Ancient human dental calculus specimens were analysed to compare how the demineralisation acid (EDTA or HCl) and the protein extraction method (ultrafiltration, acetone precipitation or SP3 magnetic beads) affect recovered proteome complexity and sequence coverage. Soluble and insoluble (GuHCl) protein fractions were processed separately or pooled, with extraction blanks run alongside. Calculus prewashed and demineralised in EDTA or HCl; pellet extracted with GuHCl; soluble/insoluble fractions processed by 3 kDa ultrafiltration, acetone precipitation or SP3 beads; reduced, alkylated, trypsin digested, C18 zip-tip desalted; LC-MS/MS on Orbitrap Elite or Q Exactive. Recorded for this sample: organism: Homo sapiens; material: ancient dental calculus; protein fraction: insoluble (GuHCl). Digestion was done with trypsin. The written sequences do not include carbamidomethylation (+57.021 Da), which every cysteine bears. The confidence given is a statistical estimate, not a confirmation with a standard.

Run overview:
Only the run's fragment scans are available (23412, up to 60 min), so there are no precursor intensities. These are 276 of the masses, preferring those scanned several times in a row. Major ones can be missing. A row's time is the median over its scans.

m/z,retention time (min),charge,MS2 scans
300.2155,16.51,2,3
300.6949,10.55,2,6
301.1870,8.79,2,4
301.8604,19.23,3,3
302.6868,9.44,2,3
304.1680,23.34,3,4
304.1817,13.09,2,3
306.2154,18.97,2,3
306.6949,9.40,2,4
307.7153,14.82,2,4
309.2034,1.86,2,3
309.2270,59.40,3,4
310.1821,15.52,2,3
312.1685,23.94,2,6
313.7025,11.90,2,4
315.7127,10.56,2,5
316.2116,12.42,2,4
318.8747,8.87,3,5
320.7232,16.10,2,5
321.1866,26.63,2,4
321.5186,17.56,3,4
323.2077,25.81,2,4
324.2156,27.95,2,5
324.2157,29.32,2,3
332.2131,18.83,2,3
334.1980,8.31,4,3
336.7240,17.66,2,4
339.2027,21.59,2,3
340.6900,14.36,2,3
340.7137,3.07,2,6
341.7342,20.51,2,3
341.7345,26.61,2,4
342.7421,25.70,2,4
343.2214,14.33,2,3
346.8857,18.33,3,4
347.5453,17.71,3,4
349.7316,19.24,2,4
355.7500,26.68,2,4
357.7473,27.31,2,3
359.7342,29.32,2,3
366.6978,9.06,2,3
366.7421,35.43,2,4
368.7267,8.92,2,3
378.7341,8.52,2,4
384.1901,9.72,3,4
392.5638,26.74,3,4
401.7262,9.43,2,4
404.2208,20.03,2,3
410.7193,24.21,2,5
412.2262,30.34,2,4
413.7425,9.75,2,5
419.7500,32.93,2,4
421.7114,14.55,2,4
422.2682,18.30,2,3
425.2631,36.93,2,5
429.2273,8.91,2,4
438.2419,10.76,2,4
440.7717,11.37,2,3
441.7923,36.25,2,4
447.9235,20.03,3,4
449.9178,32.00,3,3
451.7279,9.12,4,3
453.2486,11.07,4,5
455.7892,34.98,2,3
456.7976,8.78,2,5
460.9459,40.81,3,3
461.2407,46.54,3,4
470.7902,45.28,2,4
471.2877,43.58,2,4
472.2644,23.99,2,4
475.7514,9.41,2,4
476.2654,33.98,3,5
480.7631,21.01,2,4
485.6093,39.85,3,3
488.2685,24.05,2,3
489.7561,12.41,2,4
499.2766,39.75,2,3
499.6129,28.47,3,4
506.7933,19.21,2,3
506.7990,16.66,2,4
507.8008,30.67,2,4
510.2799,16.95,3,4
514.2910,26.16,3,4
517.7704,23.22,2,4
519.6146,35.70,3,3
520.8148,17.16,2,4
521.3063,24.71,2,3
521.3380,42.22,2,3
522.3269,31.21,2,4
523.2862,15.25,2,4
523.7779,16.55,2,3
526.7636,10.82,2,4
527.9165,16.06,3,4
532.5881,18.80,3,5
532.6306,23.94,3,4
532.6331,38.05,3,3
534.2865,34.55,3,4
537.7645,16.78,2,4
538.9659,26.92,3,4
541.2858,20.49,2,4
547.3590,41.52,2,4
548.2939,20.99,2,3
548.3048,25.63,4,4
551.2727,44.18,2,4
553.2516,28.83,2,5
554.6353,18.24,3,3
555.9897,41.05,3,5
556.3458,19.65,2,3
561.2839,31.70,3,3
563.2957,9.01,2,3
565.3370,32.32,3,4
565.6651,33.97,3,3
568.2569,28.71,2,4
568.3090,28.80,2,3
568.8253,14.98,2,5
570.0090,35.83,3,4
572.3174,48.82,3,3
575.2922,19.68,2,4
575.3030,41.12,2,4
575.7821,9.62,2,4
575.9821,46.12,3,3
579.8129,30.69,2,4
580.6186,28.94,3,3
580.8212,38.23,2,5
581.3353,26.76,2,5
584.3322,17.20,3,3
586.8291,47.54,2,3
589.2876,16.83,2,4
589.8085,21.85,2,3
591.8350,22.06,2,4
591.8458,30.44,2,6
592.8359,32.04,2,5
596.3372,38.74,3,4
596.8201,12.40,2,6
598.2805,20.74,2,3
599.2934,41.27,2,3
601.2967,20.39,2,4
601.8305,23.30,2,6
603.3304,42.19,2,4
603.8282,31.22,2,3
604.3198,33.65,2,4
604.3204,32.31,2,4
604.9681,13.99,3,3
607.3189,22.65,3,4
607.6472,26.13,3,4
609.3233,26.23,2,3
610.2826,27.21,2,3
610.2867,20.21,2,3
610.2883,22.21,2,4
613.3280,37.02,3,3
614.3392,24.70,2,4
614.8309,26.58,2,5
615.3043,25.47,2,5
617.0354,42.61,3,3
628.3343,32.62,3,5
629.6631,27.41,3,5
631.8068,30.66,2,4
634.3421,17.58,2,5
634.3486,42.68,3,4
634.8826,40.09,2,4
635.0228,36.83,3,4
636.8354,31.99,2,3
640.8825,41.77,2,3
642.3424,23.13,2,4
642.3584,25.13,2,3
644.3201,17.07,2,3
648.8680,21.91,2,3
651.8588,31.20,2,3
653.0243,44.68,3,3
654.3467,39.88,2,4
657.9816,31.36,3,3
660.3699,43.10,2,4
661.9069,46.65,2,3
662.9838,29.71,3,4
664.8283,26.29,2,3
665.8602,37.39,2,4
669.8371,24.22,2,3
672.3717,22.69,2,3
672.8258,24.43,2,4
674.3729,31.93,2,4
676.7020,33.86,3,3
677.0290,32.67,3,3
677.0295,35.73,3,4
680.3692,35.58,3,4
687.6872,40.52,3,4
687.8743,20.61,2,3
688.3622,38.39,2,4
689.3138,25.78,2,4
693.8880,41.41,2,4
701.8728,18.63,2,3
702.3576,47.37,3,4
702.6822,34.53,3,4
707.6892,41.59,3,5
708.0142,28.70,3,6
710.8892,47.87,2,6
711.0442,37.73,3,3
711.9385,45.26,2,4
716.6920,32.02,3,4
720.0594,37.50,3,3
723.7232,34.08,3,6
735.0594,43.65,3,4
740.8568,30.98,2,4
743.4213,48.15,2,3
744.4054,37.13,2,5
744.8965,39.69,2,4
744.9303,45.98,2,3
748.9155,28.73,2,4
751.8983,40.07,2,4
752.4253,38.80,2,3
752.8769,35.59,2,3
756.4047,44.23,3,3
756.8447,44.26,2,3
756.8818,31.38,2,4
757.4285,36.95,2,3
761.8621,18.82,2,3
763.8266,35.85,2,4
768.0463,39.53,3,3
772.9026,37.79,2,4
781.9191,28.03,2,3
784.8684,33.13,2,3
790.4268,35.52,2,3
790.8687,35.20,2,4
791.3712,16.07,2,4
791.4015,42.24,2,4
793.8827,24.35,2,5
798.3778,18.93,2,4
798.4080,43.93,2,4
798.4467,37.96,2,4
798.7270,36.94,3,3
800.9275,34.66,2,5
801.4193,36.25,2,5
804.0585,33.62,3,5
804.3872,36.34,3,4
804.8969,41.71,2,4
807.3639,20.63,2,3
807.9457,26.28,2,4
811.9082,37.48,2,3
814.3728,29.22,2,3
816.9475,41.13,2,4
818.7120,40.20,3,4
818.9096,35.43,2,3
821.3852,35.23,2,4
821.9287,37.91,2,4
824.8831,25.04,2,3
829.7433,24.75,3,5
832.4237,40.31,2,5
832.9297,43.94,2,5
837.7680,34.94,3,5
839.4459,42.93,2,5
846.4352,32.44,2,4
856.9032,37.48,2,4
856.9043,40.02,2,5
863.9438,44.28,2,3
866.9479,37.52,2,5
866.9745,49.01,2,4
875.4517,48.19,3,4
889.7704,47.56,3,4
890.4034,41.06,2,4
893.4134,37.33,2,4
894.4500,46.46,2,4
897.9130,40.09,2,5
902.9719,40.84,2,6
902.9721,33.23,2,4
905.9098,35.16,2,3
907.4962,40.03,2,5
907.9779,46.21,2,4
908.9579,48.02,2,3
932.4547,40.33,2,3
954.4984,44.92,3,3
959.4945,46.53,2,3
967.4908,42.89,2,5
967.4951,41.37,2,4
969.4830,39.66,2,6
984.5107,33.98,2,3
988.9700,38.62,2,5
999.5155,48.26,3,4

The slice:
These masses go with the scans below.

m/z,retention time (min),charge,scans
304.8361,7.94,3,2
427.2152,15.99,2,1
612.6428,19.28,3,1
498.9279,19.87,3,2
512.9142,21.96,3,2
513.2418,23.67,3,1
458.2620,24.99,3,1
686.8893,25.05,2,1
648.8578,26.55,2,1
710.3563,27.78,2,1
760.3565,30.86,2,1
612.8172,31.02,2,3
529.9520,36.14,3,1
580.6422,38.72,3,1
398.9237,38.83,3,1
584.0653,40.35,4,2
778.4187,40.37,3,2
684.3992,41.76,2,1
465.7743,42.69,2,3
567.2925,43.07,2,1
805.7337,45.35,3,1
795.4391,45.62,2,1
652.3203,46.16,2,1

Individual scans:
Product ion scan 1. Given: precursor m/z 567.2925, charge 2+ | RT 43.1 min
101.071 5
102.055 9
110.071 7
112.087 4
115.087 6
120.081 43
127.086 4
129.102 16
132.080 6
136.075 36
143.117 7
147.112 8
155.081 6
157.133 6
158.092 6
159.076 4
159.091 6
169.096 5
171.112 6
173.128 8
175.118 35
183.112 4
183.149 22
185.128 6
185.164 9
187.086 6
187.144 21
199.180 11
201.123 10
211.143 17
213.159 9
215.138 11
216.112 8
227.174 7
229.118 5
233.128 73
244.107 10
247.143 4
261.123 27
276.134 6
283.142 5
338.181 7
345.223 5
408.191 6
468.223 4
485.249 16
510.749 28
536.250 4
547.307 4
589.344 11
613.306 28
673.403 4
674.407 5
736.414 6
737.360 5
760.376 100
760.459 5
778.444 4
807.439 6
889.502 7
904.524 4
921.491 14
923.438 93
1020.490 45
Ranking: {"IPYFQFYR": "99%"}
Assignments: 175.118: y1, 338.181: y2, 485.249: y3, 613.306: y4, 760.376: y5, 923.438: y6, 1020.490: y7, 510.749: y7^2+, 211.143: b2, 158.092: y1-NH3, 468.223: y3-NH3, 183.149: a2, 233.128: PY-CO internal, 261.123: PY internal, 276.134: FQ internal, 408.191: PYF internal, 536.250: PYFQ internal, 101.071: Q immonium, 112.087: R-NH3 immonium, 120.081: F immonium, 136.075: Y immonium

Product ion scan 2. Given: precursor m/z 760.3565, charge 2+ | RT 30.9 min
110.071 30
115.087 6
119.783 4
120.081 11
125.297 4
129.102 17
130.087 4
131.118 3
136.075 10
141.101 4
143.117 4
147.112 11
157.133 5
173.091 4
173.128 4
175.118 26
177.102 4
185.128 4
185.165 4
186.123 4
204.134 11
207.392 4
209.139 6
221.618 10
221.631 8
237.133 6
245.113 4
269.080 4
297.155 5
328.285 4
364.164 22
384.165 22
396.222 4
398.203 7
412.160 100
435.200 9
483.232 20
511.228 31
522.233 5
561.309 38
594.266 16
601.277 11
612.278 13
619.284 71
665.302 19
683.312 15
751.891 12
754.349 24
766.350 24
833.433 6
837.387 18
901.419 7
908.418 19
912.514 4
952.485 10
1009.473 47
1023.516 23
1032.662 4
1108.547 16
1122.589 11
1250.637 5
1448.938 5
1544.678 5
Ranking: {"(-17.03)-QYHVTAAFPSACGK": "99%"}
Assignments: 147.112: y1, 204.134: y2, 364.164: y3, 435.200: y4, 522.233: y5, 619.284: y6, 766.350: y7, 837.387: y8, 908.418: y9, 1009.473: y10, 1108.547: y11, 412.160: b3, 511.228: b4, 612.278: b5, 683.312: b6, 754.349: b7, 901.419: b8, 129.102: y1-H2O, 130.087: y1-NH3, 186.123: y2-H2O, 601.277: y6-H2O, 594.266: b5-H2O, 665.302: b6-H2O, 384.165: a3, 483.232: a4, 173.091: TA internal, 209.139: HV-CO internal, 237.133: HV internal, 110.071: H immonium, 120.081: F immonium, 136.075: Y immonium

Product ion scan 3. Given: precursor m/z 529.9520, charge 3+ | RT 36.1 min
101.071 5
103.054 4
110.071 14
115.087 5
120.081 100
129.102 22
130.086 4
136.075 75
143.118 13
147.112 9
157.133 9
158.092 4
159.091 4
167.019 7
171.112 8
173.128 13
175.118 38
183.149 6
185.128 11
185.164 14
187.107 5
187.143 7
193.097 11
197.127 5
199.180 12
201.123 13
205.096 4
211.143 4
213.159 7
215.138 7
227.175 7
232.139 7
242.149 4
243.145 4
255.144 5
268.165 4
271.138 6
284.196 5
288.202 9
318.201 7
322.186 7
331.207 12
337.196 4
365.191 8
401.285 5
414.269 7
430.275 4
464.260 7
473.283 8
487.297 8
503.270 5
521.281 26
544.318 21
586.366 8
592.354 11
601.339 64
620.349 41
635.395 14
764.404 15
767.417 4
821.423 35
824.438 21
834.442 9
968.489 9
Ranking: {"HGGIVGVFGYGGGVVGR": "99%"}
Assignments: 175.118: y1, 232.139: y2, 331.207: y3, 430.275: y4, 487.297: y5, 544.318: y6, 601.339: y7, 764.404: y8, 821.423: y9, 968.489: y10, 365.191: b4, 464.260: b5, 521.281: b6, 620.349: b7, 767.417: b8, 824.438: b9, 158.092: y1-NH3, 503.270: b6-H2O, 337.196: a4, 592.354: a7, 143.118: GI-CO internal, 171.112: GI internal, 185.164: IV-CO internal, 205.096: FG internal, 213.159: IV internal, 271.138: GGGV internal, 110.071: H immonium, 120.081: F immonium, 136.075: Y immonium

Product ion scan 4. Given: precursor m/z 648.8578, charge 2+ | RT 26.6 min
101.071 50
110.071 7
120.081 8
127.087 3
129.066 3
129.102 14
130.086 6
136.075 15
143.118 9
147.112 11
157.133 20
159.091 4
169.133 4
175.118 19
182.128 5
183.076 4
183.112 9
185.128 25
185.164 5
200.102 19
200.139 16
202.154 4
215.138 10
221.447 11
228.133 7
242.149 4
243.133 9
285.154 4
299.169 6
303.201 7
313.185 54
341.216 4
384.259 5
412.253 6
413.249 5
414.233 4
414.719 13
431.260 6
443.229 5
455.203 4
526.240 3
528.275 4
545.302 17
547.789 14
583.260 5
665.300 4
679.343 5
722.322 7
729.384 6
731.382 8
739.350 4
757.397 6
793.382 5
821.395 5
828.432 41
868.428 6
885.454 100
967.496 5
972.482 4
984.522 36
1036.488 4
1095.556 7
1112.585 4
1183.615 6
Ranking: {"IAQVGPWNQGVK": "99%"}
Assignments: 147.112: y1, 303.201: y3, 431.260: y4, 545.302: y5, 731.382: y6, 828.432: y7, 414.719: y7^2+, 885.454: y8, 443.229: y8^2+, 984.522: y9, 1112.585: y10, 1183.615: y11, 185.128: b2, 313.185: b3, 412.253: b4, 129.102: y1-H2O, 130.086: y1-NH3, 413.249: y4-H2O, 414.233: y4-NH3, 528.275: y5-NH3, 868.428: y8-NH3, 967.496: y9-NH3, 1095.556: y10-NH3, 157.133: a2, 384.259: a4, 200.102: AQ internal, 200.139: QV-CO internal, 228.133: QV internal, 285.154: QVG internal, 299.169: AQV internal, 455.203: GPWN internal, 526.240: PWNQ internal, 583.260: PWNQG internal, 101.071: Q immonium, 159.091: W immonium

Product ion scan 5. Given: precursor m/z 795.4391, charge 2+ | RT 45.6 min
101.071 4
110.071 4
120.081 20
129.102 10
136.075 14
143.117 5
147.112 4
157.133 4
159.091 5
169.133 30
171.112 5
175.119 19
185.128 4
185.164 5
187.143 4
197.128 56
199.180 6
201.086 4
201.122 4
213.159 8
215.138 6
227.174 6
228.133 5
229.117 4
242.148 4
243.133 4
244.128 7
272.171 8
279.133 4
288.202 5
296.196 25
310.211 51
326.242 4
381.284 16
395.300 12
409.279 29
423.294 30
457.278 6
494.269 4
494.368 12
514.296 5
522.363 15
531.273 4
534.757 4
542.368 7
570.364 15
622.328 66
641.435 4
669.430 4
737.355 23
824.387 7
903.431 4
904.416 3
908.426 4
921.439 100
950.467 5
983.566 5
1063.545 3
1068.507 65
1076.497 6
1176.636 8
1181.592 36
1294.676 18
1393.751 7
Ranking: no confident match

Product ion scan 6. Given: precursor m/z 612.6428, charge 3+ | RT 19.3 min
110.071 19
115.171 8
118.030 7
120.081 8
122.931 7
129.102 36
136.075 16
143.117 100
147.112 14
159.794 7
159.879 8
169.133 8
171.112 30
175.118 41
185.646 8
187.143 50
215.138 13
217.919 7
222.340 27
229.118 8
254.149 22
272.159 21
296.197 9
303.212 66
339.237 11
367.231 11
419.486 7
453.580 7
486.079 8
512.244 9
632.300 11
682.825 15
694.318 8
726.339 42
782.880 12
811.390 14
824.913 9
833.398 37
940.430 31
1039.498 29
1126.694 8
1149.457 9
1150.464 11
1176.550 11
Ranking: {"GITISTSHVEYETDKR": "99%"}
Assignments: 175.118: y1, 303.212: y2, 811.390: y6, 940.430: y7, 1039.498: y8, 1176.550: y9, 632.300: y10^2+, 682.825: y11^2+, 726.339: y12^2+, 782.880: y13^2+, 833.398: y14^2+, 171.112: b2, 272.159: b3, 254.149: b3-H2O, 367.231: b4-H2O, 143.117: a2, 187.143: IT-CO internal, 215.138: IT internal, 229.118: VE internal, 110.071: H immonium, 136.075: Y immonium

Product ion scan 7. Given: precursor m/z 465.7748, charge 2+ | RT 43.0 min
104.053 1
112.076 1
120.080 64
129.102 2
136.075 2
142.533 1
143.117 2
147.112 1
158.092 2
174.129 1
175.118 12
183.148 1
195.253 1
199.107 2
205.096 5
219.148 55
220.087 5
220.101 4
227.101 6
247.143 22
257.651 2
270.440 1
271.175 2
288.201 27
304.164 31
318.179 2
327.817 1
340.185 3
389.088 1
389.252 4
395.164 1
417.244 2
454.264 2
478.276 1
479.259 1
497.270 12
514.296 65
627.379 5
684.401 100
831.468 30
Ranking: {"VFGIPELR": "99%"}
Assignments: 175.118: y1, 288.201: y2, 257.651: y4^2+, 627.379: y5, 684.401: y6, 831.468: y7, 247.143: b2, 304.164: b3, 417.244: b4, 514.296: b5, 158.092: y1-NH3, 271.175: y2-NH3, 497.270: y4-NH3, 219.148: a2, 389.252: a4, 199.107: PE-CO internal, 205.096: FG internal, 227.101: PE internal, 318.179: FGI internal, 340.185: IPE internal, 120.080: F immonium

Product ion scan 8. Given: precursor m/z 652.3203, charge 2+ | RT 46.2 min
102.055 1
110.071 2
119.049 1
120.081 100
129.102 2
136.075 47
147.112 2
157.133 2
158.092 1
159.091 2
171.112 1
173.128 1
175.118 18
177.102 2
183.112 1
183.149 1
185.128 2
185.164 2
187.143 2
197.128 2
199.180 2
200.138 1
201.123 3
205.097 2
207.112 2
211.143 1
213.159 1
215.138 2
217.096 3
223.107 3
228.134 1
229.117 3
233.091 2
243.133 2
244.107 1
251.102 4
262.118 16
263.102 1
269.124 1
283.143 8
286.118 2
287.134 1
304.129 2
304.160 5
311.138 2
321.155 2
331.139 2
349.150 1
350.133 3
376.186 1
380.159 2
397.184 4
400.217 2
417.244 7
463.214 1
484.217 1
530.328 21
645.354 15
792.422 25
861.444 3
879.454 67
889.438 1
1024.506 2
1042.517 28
Ranking: {"GGFYSFDLLER": "99%"}
Assignments: 175.118: y1, 304.160: y2, 417.244: y3, 530.328: y4, 645.354: y5, 792.422: y6, 879.454: y7, 1042.517: y8, 262.118: b3, 158.092: y1-NH3, 287.134: y2-NH3, 400.217: y3-NH3, 861.444: y7-H2O, 1024.506: y8-H2O, 244.107: b3-H2O, 177.102: GF-CO internal, 201.123: DL-CO internal, 205.097: GF internal, 215.138: LE-CO internal, 223.107: YS-CO internal, 229.117: DL internal, 233.091: YS-H2O internal, 243.133: LE internal, 251.102: YS internal, 263.102: FD internal, 283.143: FY-CO internal, 311.138: FY internal, 350.133: SFD internal, 376.186: FDL internal, 463.214: SFDL internal, 102.055: E immonium, 120.081: F immonium, 136.075: Y immonium

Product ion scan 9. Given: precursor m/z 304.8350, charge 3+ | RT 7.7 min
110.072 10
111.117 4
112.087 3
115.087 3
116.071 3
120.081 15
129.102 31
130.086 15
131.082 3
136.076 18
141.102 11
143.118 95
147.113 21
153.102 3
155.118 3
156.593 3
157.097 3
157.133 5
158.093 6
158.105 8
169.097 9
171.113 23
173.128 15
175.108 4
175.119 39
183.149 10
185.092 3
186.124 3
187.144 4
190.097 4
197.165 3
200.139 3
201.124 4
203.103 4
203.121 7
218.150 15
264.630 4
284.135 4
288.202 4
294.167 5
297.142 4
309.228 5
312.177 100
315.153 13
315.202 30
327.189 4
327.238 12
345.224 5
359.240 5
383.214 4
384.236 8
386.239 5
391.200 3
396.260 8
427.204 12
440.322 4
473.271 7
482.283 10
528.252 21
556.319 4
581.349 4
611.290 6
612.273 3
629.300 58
Ranking: {"LGITTDHR": "99%"}
Assignments: 175.119: y1, 312.177: y2, 156.593: y2^2+, 427.204: y3, 528.252: y4, 264.630: y4^2+, 629.300: y5, 315.153: y5^2+, 171.113: b2, 158.093: y1-NH3, 294.167: y2-H2O, 611.290: y5-H2O, 612.273: y5-NH3, 391.200: y7-H2O^2+, 153.102: b2-H2O, 143.118: a2, 175.108: TT-CO internal, 185.092: TT-H2O internal, 203.103: TT internal, 110.072: H immonium, 112.087: R-NH3 immonium

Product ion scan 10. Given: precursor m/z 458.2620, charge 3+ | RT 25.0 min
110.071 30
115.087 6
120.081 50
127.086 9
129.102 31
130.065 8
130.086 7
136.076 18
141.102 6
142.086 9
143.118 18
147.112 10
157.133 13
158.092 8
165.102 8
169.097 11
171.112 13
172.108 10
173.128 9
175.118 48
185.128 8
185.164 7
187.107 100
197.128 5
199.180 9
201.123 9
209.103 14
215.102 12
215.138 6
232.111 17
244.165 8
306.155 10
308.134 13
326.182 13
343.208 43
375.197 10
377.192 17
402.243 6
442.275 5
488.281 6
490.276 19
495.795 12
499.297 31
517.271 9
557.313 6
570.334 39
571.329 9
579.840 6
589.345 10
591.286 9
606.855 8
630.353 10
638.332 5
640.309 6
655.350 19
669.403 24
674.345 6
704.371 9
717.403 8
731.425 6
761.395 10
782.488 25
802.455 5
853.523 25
Ranking: {"DVPAHALVAGVPAR": "99%"}
Assignments: 175.118: y1, 343.208: y3, 172.108: y3^2+, 442.275: y4, 499.297: y5, 570.334: y6, 669.403: y7, 782.488: y8, 853.523: y9, 495.795: y10^2+, 579.840: y12^2+, 215.102: b2, 591.286: b6, 704.371: b7, 158.092: y1-NH3, 326.182: y3-NH3, 571.329: y12-NH3^2+, 187.107: a2, 141.102: PA-CO internal, 143.118: VA-CO internal, 157.133: AL-CO internal, 169.097: PA internal, 171.112: VA internal, 185.128: AL internal, 197.128: VP internal, 209.103: AH internal, 306.155: PAH internal, 377.192: PAHA internal, 490.276: PAHAL internal, 589.345: PAHALV internal, 110.071: H immonium

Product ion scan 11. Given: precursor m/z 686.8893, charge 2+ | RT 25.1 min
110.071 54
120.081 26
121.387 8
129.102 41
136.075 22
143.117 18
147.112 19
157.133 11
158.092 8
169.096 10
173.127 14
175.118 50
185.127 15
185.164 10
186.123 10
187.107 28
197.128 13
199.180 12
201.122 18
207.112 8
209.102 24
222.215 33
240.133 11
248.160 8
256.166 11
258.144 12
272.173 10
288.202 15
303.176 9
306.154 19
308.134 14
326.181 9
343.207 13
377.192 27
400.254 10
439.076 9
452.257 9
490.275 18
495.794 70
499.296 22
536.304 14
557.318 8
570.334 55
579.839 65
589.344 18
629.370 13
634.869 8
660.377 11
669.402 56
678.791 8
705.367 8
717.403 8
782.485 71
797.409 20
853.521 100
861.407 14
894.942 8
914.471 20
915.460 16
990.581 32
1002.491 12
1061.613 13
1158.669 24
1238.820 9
The same neutral mass as scan 10, in a different charge state and at about the same time. Shared peaks include scan 10's y3, y5, y6, y7, y8, y9, y10^2+ and y12^2+.
Ranking: {"DVPAHALVAGVPAR": "99%"}
Assignments: 175.118: y1, 343.207: y3, 499.296: y5, 570.334: y6, 669.402: y7, 782.485: y8, 853.521: y9, 990.581: y10, 495.794: y10^2+, 1061.613: y11, 1158.669: y12, 579.839: y12^2+, 629.370: y13^2+, 158.092: y1-NH3, 326.181: y3-NH3, 187.107: a2, 157.133: AL-CO internal, 169.096: PA internal, 185.127: AL internal, 197.128: VP internal, 209.102: AH internal, 306.154: PAH internal, 377.192: PAHA internal, 490.275: PAHAL internal, 589.344: PAHALV internal, 110.071: H immonium

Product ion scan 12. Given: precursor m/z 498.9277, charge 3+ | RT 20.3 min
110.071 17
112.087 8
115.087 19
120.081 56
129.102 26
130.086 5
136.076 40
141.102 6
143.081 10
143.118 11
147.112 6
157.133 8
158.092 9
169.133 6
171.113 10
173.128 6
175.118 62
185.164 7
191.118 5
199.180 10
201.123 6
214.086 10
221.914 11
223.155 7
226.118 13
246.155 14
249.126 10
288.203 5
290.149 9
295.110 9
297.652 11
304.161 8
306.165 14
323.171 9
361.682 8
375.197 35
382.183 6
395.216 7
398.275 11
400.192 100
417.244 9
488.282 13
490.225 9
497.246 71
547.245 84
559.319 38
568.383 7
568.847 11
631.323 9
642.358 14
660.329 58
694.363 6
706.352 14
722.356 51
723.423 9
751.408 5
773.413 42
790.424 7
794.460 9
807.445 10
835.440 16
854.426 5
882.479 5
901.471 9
Ranking: {"RAGDPPQLIGDAER": "99%"}
Assignments: 175.118: y1, 304.161: y2, 375.197: y3, 490.225: y4, 547.245: y5, 660.329: y6, 773.413: y7, 901.471: y8, 400.192: b4, 497.246: b5, 249.126: b5^2+, 297.652: b6^2+, 722.356: b7, 361.682: b7^2+, 835.440: b8, 158.092: y1-NH3, 382.183: b4-H2O, 694.363: a7, 807.445: a8, 143.118: IG-CO internal, 171.113: IG internal, 226.118: PQ internal, 323.171: PPQ internal, 112.087: R-NH3 immonium

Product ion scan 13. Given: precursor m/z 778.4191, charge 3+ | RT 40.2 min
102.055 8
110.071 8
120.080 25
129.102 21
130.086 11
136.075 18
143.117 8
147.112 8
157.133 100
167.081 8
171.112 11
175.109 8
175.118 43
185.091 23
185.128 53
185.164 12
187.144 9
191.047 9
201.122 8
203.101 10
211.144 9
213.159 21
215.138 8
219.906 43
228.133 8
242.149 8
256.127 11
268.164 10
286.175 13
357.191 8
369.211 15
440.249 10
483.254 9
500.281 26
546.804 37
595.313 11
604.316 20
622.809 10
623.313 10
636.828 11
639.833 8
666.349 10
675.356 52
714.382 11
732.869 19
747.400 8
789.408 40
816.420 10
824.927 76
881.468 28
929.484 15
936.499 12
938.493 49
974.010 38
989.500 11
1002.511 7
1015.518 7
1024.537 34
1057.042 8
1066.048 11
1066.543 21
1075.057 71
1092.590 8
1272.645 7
Ranking: {"AITTANLALDAADRHWIPVER": "99%"}
Assignments: 175.118: y1, 500.281: y4, 936.499: y7, 1092.590: y8, 546.804: y8^2+, 604.316: y9^2+, 639.833: y10^2+, 675.356: y11^2+, 732.869: y12^2+, 789.408: y13^2+, 824.927: y14^2+, 881.468: y15^2+, 938.493: y16^2+, 974.010: y17^2+, 1024.537: y18^2+, 1075.057: y19^2+, 185.128: b2, 286.175: b3, 483.254: y4-NH3, 595.313: y9-H2O^2+, 666.349: y11-H2O^2+, 816.420: y14-NH3^2+, 929.484: y16-H2O^2+, 1015.518: y18-H2O^2+, 1066.048: y19-H2O^2+, 1066.543: y19-NH3^2+, 268.164: b3-H2O, 369.211: b4-H2O, 440.249: b5-H2O, 157.133: a2, 185.091: TT-H2O internal, 187.144: IT-CO internal, 203.101: TT internal, 211.144: IP internal, 215.138: IT internal, 228.133: NL internal, 102.055: E immonium, 110.071: H immonium

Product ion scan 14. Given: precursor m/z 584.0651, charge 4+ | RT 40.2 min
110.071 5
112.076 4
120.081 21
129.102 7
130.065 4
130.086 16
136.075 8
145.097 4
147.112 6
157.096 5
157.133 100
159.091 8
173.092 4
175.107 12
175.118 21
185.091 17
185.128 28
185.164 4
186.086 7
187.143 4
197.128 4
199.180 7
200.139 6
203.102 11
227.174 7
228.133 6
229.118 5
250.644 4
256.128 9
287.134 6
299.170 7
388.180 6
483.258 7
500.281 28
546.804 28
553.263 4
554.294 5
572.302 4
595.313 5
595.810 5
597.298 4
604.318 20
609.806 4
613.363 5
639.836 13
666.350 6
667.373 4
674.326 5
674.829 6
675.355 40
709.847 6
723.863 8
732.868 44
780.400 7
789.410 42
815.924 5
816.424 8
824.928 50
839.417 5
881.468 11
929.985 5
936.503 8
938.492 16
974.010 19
The same neutral mass as scan 13, at another charge and at about the same time. Shared peaks include scan 13's y10^2+, y11^2+, y12^2+, y13^2+, y14^2+, y15^2+, y16^2+ and y17^2+.
Ranking: {"AITTANLALDAADRHWIPVER": "99%"}
Assignments: 175.118: y1, 500.281: y4, 250.644: y4^2+, 613.363: y5, 936.503: y7, 546.804: y8^2+, 604.318: y9^2+, 639.836: y10^2+, 675.355: y11^2+, 732.868: y12^2+, 789.410: y13^2+, 824.928: y14^2+, 881.468: y15^2+, 938.492: y16^2+, 974.010: y17^2+, 185.128: b2, 572.302: b6, 287.134: y2-NH3, 483.258: y4-NH3, 595.313: y9-H2O^2+, 595.810: y9-NH3^2+, 666.350: y11-H2O^2+, 723.863: y12-H2O^2+, 780.400: y13-H2O^2+, 815.924: y14-H2O^2+, 929.985: y16-NH3^2+, 554.294: b6-H2O, 667.373: b7-H2O, 157.133: a2, 145.097: TA-CO internal, 173.092: TA internal, 175.107: TT-CO internal, 185.091: TT-H2O internal, 186.086: AN internal, 197.128: PV internal, 200.139: NL-CO internal, 203.102: TT internal, 228.133: NL internal, 229.118: LD internal, 299.170: ANL internal, 388.180: TTAN internal, 110.071: H immonium, 159.091: W immonium, 816.424: y14-H2O^2+ isotope

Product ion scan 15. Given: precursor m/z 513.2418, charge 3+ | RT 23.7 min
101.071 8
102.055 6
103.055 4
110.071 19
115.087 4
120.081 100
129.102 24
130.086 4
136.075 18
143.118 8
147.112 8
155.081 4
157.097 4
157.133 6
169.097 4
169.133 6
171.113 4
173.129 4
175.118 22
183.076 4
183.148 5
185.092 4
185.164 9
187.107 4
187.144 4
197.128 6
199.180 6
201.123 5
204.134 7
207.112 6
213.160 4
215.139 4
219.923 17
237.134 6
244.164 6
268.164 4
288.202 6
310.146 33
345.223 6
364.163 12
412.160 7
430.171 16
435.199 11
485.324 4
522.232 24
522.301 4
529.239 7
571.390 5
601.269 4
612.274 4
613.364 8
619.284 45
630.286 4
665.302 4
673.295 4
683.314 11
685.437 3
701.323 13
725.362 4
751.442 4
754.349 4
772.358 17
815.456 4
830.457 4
Compared with scan 2, the neutral mass is about 18.01 Da heavier. Recurring here: scan 2's y1, y2, y3, y4, y5 and y6. Moved by the same mass: scan 2's b3 to 430.171, b4 to 529.239, b5 to 630.286, b6 to 701.323, b7 to 772.358.
Ranking: {"Q(+0.98)YHVTAAFPSACGK": "99%"}
Assignments: 147.112: y1, 204.134: y2, 364.163: y3, 435.199: y4, 522.232: y5, 619.284: y6, 310.146: y6^2+, 430.171: b3, 529.239: b4, 630.286: b5, 701.323: b6, 772.358: b7, 129.102: y1-H2O, 130.086: y1-NH3, 187.107: y2-NH3, 601.269: y6-H2O, 412.160: b3-H2O, 612.274: b5-H2O, 683.314: b6-H2O, 754.349: b7-H2O, 102.055: a1, 157.097: PS-CO internal, 173.129: VT-CO internal, 185.092: PS internal, 201.123: VT internal, 237.134: HV internal, 110.071: H immonium, 120.081: F immonium, 136.075: Y immonium

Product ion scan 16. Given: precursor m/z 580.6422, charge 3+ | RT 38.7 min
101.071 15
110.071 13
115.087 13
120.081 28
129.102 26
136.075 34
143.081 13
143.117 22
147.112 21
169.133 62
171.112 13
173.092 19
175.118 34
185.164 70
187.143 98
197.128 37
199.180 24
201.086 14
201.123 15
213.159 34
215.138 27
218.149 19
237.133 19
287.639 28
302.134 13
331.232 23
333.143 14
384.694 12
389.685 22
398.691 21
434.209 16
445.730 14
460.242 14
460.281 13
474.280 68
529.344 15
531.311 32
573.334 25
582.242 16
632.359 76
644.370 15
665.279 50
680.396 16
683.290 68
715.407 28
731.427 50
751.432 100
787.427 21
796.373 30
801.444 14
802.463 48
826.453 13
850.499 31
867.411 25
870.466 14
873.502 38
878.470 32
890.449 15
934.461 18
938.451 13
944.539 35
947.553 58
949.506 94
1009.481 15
Ranking: {"VHGAGCTLAAAVTAELAK": "99%"}
Assignments: 147.112: y1, 218.149: y2, 331.232: y3, 531.311: y5, 632.359: y6, 731.427: y7, 802.463: y8, 873.502: y9, 944.539: y10, 237.133: b2, 582.242: b6, 683.290: b7, 796.373: b8, 398.691: b8^2+, 867.411: b9, 434.209: b9^2+, 938.451: b10, 1009.481: b11, 129.102: y1-H2O, 201.123: y2-NH3, 665.279: b7-H2O, 333.143: b7-H2O^2+, 389.685: b8-H2O^2+, 302.134: TAE internal, 110.071: H immonium

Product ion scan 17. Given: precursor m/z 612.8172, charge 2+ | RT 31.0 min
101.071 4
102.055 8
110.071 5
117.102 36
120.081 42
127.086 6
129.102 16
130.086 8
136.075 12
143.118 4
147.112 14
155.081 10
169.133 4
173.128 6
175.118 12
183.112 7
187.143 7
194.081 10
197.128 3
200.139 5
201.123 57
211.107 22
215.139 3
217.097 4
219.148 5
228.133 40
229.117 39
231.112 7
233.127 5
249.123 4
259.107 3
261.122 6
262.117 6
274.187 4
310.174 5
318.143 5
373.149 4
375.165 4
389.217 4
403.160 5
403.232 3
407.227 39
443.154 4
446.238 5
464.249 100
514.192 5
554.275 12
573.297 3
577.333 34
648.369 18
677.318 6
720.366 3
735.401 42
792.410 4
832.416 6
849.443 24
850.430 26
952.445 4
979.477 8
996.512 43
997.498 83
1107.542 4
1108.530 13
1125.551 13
Ranking: {"VEFNSALGPYK": "99%"}
Assignments: 147.112: y1, 310.174: y2, 407.227: y3, 464.249: y4, 577.333: y5, 648.369: y6, 735.401: y7, 849.443: y8, 996.512: y9, 1125.551: y10, 229.117: b2, 129.102: y1-H2O, 130.086: y1-NH3, 389.217: y3-H2O, 446.238: y4-H2O, 832.416: y8-NH3, 979.477: y9-NH3, 1107.542: y10-H2O, 1108.530: y10-NH3, 554.275: y10-H2O^2+, 211.107: b2-H2O, 201.123: a2, 127.086: GP-CO internal, 155.081: GP internal, 233.127: PY-CO internal, 261.122: PY internal, 262.117: FN internal, 318.143: GPY internal, 102.055: E immonium, 120.081: F immonium, 136.075: Y immonium

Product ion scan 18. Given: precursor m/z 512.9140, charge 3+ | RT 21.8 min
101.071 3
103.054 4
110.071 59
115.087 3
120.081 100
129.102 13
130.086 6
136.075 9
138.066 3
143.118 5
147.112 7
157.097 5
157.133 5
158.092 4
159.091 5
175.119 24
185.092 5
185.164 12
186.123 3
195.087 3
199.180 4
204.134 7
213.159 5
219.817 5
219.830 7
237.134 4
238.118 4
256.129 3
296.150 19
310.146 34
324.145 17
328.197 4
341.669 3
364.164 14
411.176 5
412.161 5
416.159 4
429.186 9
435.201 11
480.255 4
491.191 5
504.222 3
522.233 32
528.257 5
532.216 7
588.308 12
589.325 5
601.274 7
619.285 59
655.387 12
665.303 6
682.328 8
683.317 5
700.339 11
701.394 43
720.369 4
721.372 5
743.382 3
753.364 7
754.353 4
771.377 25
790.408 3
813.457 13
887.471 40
Against scan 15, the neutral mass is about 0.98 Da lighter. Recurring here: that scan's y1, y2, y3, y4, y5, y6 and y6^2+. Moved by the same mass: scan 15's b3 to 429.186, b4 to 528.257, b6 to 700.339, b7 to 771.377.
Ranking: {"QYHVTAAFPSACGK": "99%"}
Assignments: 147.112: y1, 204.134: y2, 364.164: y3, 435.201: y4, 522.233: y5, 619.285: y6, 310.146: y6^2+, 429.186: b3, 528.257: b4, 700.339: b6, 771.377: b7, 129.102: y1-H2O, 130.086: y1-NH3, 186.123: y2-H2O, 504.222: y5-H2O, 601.274: y6-H2O, 411.176: b3-H2O, 412.161: b3-NH3, 682.328: b6-H2O, 683.317: b6-NH3, 341.669: b6-H2O^2+, 753.364: b7-H2O, 754.353: b7-NH3, 101.071: a1, 743.382: a7, 157.097: PS-CO internal, 185.092: PS internal, 237.134: HV internal, 238.118: PSA-H2O internal, 256.129: PSA internal, 416.159: PSAC internal, 110.071: H immonium, 120.081: F immonium, 136.075: Y immonium

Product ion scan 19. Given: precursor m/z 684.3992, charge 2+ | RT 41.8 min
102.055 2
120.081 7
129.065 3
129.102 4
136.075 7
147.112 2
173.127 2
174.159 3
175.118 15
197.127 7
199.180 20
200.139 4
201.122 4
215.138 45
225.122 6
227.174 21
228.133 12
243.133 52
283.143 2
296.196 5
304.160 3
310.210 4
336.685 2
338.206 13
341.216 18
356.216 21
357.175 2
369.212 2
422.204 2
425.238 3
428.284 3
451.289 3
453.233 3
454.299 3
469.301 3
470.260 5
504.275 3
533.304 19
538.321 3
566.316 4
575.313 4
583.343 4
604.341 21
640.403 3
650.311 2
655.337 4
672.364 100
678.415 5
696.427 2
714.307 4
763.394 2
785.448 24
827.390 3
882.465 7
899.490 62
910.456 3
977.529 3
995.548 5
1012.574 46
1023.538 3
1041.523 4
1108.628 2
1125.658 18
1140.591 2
Ranking: {"EIIINLPATVER": "50%", "EIILNLPATVER": "50%"}
Assignments (best match): 175.118: y1, 304.160: y2, 504.275: y4, 575.313: y5, 672.364: y6, 336.685: y6^2+, 785.448: y7, 899.490: y8, 1012.574: y9, 1125.658: y10, 243.133: b2, 356.216: b3, 469.301: b4, 583.343: b5, 696.427: b6, 655.337: y6-NH3, 882.465: y8-NH3, 995.548: y9-NH3, 1108.628: y10-NH3, 225.122: b2-H2O, 338.206: b3-H2O, 451.289: b4-H2O, 566.316: b5-NH3, 678.415: b6-H2O, 102.055: a1, 215.138: a2, 173.127: TV-CO internal, 199.180: II-CO internal, 200.139: IN-CO internal, 201.122: TV internal, 227.174: II internal, 228.133: IN internal, 341.216: IIN internal, 369.212: PATV internal, 454.299: IIIN internal

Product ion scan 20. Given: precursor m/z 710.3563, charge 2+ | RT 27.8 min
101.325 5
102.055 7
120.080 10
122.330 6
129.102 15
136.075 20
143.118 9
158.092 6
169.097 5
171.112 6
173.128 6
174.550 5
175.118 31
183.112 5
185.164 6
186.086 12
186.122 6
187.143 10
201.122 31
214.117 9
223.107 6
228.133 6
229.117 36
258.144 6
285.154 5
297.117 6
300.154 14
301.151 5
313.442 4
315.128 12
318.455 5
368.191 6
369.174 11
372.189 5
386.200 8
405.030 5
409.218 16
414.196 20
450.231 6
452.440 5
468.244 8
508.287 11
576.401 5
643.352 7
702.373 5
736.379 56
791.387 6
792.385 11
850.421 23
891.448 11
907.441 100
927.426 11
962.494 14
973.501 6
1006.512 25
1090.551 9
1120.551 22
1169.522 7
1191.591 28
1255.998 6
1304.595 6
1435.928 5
Ranking: {"VEANVGNPMVAYR": "99%"}
Assignments: 175.118: y1, 409.218: y3, 508.287: y4, 736.379: y6, 850.421: y7, 907.441: y8, 1006.512: y9, 1120.551: y10, 1191.591: y11, 229.117: b2, 300.154: b3, 414.196: b4, 158.092: y1-NH3, 201.122: a2, 386.200: a4, 143.118: VA-CO internal, 171.112: VA internal, 186.086: AN internal, 186.122: NV-CO internal, 214.117: NV internal, 285.154: ANV internal, 297.117: EAN-H2O internal, 315.128: EAN internal, 368.191: VGNP internal, 102.055: E immonium, 136.075: Y immonium

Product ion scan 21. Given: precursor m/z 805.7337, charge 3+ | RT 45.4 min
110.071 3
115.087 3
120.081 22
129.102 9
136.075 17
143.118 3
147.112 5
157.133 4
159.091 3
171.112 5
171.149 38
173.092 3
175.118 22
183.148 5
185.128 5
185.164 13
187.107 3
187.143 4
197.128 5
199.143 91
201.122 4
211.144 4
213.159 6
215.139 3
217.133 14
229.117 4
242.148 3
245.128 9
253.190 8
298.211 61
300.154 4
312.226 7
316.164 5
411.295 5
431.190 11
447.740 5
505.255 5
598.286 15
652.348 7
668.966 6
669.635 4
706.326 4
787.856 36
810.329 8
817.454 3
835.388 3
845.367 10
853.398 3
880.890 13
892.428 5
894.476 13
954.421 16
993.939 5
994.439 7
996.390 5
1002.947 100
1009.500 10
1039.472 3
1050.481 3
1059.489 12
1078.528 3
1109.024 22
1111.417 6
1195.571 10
Ranking: {"VVVLPFADYTDADDIESAYRR": "99%"}
Assignments: 175.118: y1, 652.348: y5, 894.476: y7, 447.740: y7^2+, 1009.500: y8, 505.255: y8^2+, 1195.571: y10, 598.286: y10^2+, 706.326: y12^2+, 787.856: y13^2+, 845.367: y14^2+, 880.890: y15^2+, 954.421: y16^2+, 1002.947: y17^2+, 1059.489: y18^2+, 1109.024: y19^2+, 199.143: b2, 298.211: b3, 411.295: b4, 993.939: y17-H2O^2+, 994.439: y17-NH3^2+, 1050.481: y18-H2O^2+, 171.149: a2, 183.148: LP-CO internal, 185.164: VL-CO internal, 201.122: DI-CO internal, 211.144: LP internal, 213.159: VL internal, 217.133: PF-CO internal, 229.117: DI internal, 245.128: PF internal, 312.226: VVL internal, 316.164: PFA internal, 431.190: PFAD internal, 120.081: F immonium, 136.075: Y immonium

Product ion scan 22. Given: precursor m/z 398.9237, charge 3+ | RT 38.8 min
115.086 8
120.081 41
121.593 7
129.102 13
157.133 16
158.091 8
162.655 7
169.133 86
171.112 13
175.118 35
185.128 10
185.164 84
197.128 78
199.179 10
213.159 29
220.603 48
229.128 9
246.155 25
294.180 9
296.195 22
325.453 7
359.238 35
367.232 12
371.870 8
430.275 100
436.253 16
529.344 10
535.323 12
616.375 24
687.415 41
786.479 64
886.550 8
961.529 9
Ranking: {"VIPVVASVALAR": "99%"}
Assignments: 175.118: y1, 246.155: y2, 359.238: y3, 430.275: y4, 529.344: y5, 616.375: y6, 687.415: y7, 786.479: y8, 213.159: b2, 158.091: y1-NH3, 229.128: y2-NH3, 185.164: a2, 157.133: AL-CO internal, 169.133: PV-CO internal, 171.112: VA internal, 185.128: AL internal, 197.128: PV internal, 296.195: PVV internal, 367.232: PVVA internal

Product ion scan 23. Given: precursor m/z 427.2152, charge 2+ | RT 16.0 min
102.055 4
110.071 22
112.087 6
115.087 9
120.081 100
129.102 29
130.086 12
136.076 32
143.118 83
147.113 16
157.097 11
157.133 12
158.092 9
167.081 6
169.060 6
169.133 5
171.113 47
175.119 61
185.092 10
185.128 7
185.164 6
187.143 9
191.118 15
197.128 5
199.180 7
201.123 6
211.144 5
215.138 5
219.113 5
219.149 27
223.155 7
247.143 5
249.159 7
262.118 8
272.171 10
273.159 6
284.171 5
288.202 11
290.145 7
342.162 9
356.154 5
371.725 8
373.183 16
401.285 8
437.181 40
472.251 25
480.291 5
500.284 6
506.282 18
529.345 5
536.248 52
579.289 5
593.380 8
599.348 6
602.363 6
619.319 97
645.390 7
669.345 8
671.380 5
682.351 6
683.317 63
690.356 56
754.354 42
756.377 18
Ranking: {"VAFVM(+15.99)DR": "95%"}
Assignments: 175.119: y1, 290.145: y2, 437.181: y3, 536.248: y4, 683.317: y5, 342.162: y5^2+, 754.354: y6, 171.113: b2, 158.092: y1-NH3, 373.183: y3-CH4SO, 472.251: y4-CH4SO, 619.319: y5-CH4SO, 690.356: y6-CH4SO, 500.284: b5-CH4SO, 143.118: a2, 191.118: AF-CO internal, 219.113: AF internal, 219.149: FV-CO internal, 247.143: FV internal, 112.087: R-NH3 immonium, 120.081: F immonium

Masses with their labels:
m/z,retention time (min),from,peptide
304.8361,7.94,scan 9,LGITTDHR
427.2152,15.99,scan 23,VAFVM(+15.99)DR
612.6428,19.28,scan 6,GITISTSHVEYETDKR
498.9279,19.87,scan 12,RAGDPPQLIGDAER
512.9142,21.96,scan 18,QYHVTAAFPSACGK
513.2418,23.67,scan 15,Q(+0.98)YHVTAAFPSACGK
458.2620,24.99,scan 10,DVPAHALVAGVPAR
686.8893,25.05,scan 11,DVPAHALVAGVPAR
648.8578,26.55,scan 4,IAQVGPWNQGVK
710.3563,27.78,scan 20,VEANVGNPMVAYR
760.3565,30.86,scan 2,(-17.03)-QYHVTAAFPSACGK
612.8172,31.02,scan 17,VEFNSALGPYK
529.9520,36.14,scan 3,HGGIVGVFGYGGGVVGR
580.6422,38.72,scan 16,VHGAGCTLAAAVTAELAK
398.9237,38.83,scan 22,VIPVVASVALAR
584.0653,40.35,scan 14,AITTANLALDAADRHWIPVER
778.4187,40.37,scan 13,AITTANLALDAADRHWIPVER
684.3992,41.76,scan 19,EIIINLPATVER (I or L uncertain)
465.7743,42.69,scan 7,VFGIPELR
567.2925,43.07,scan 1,IPYFQFYR
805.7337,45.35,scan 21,VVVLPFADYTDADDIESAYRR
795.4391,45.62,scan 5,unknown
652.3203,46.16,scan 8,GGFYSFDLLER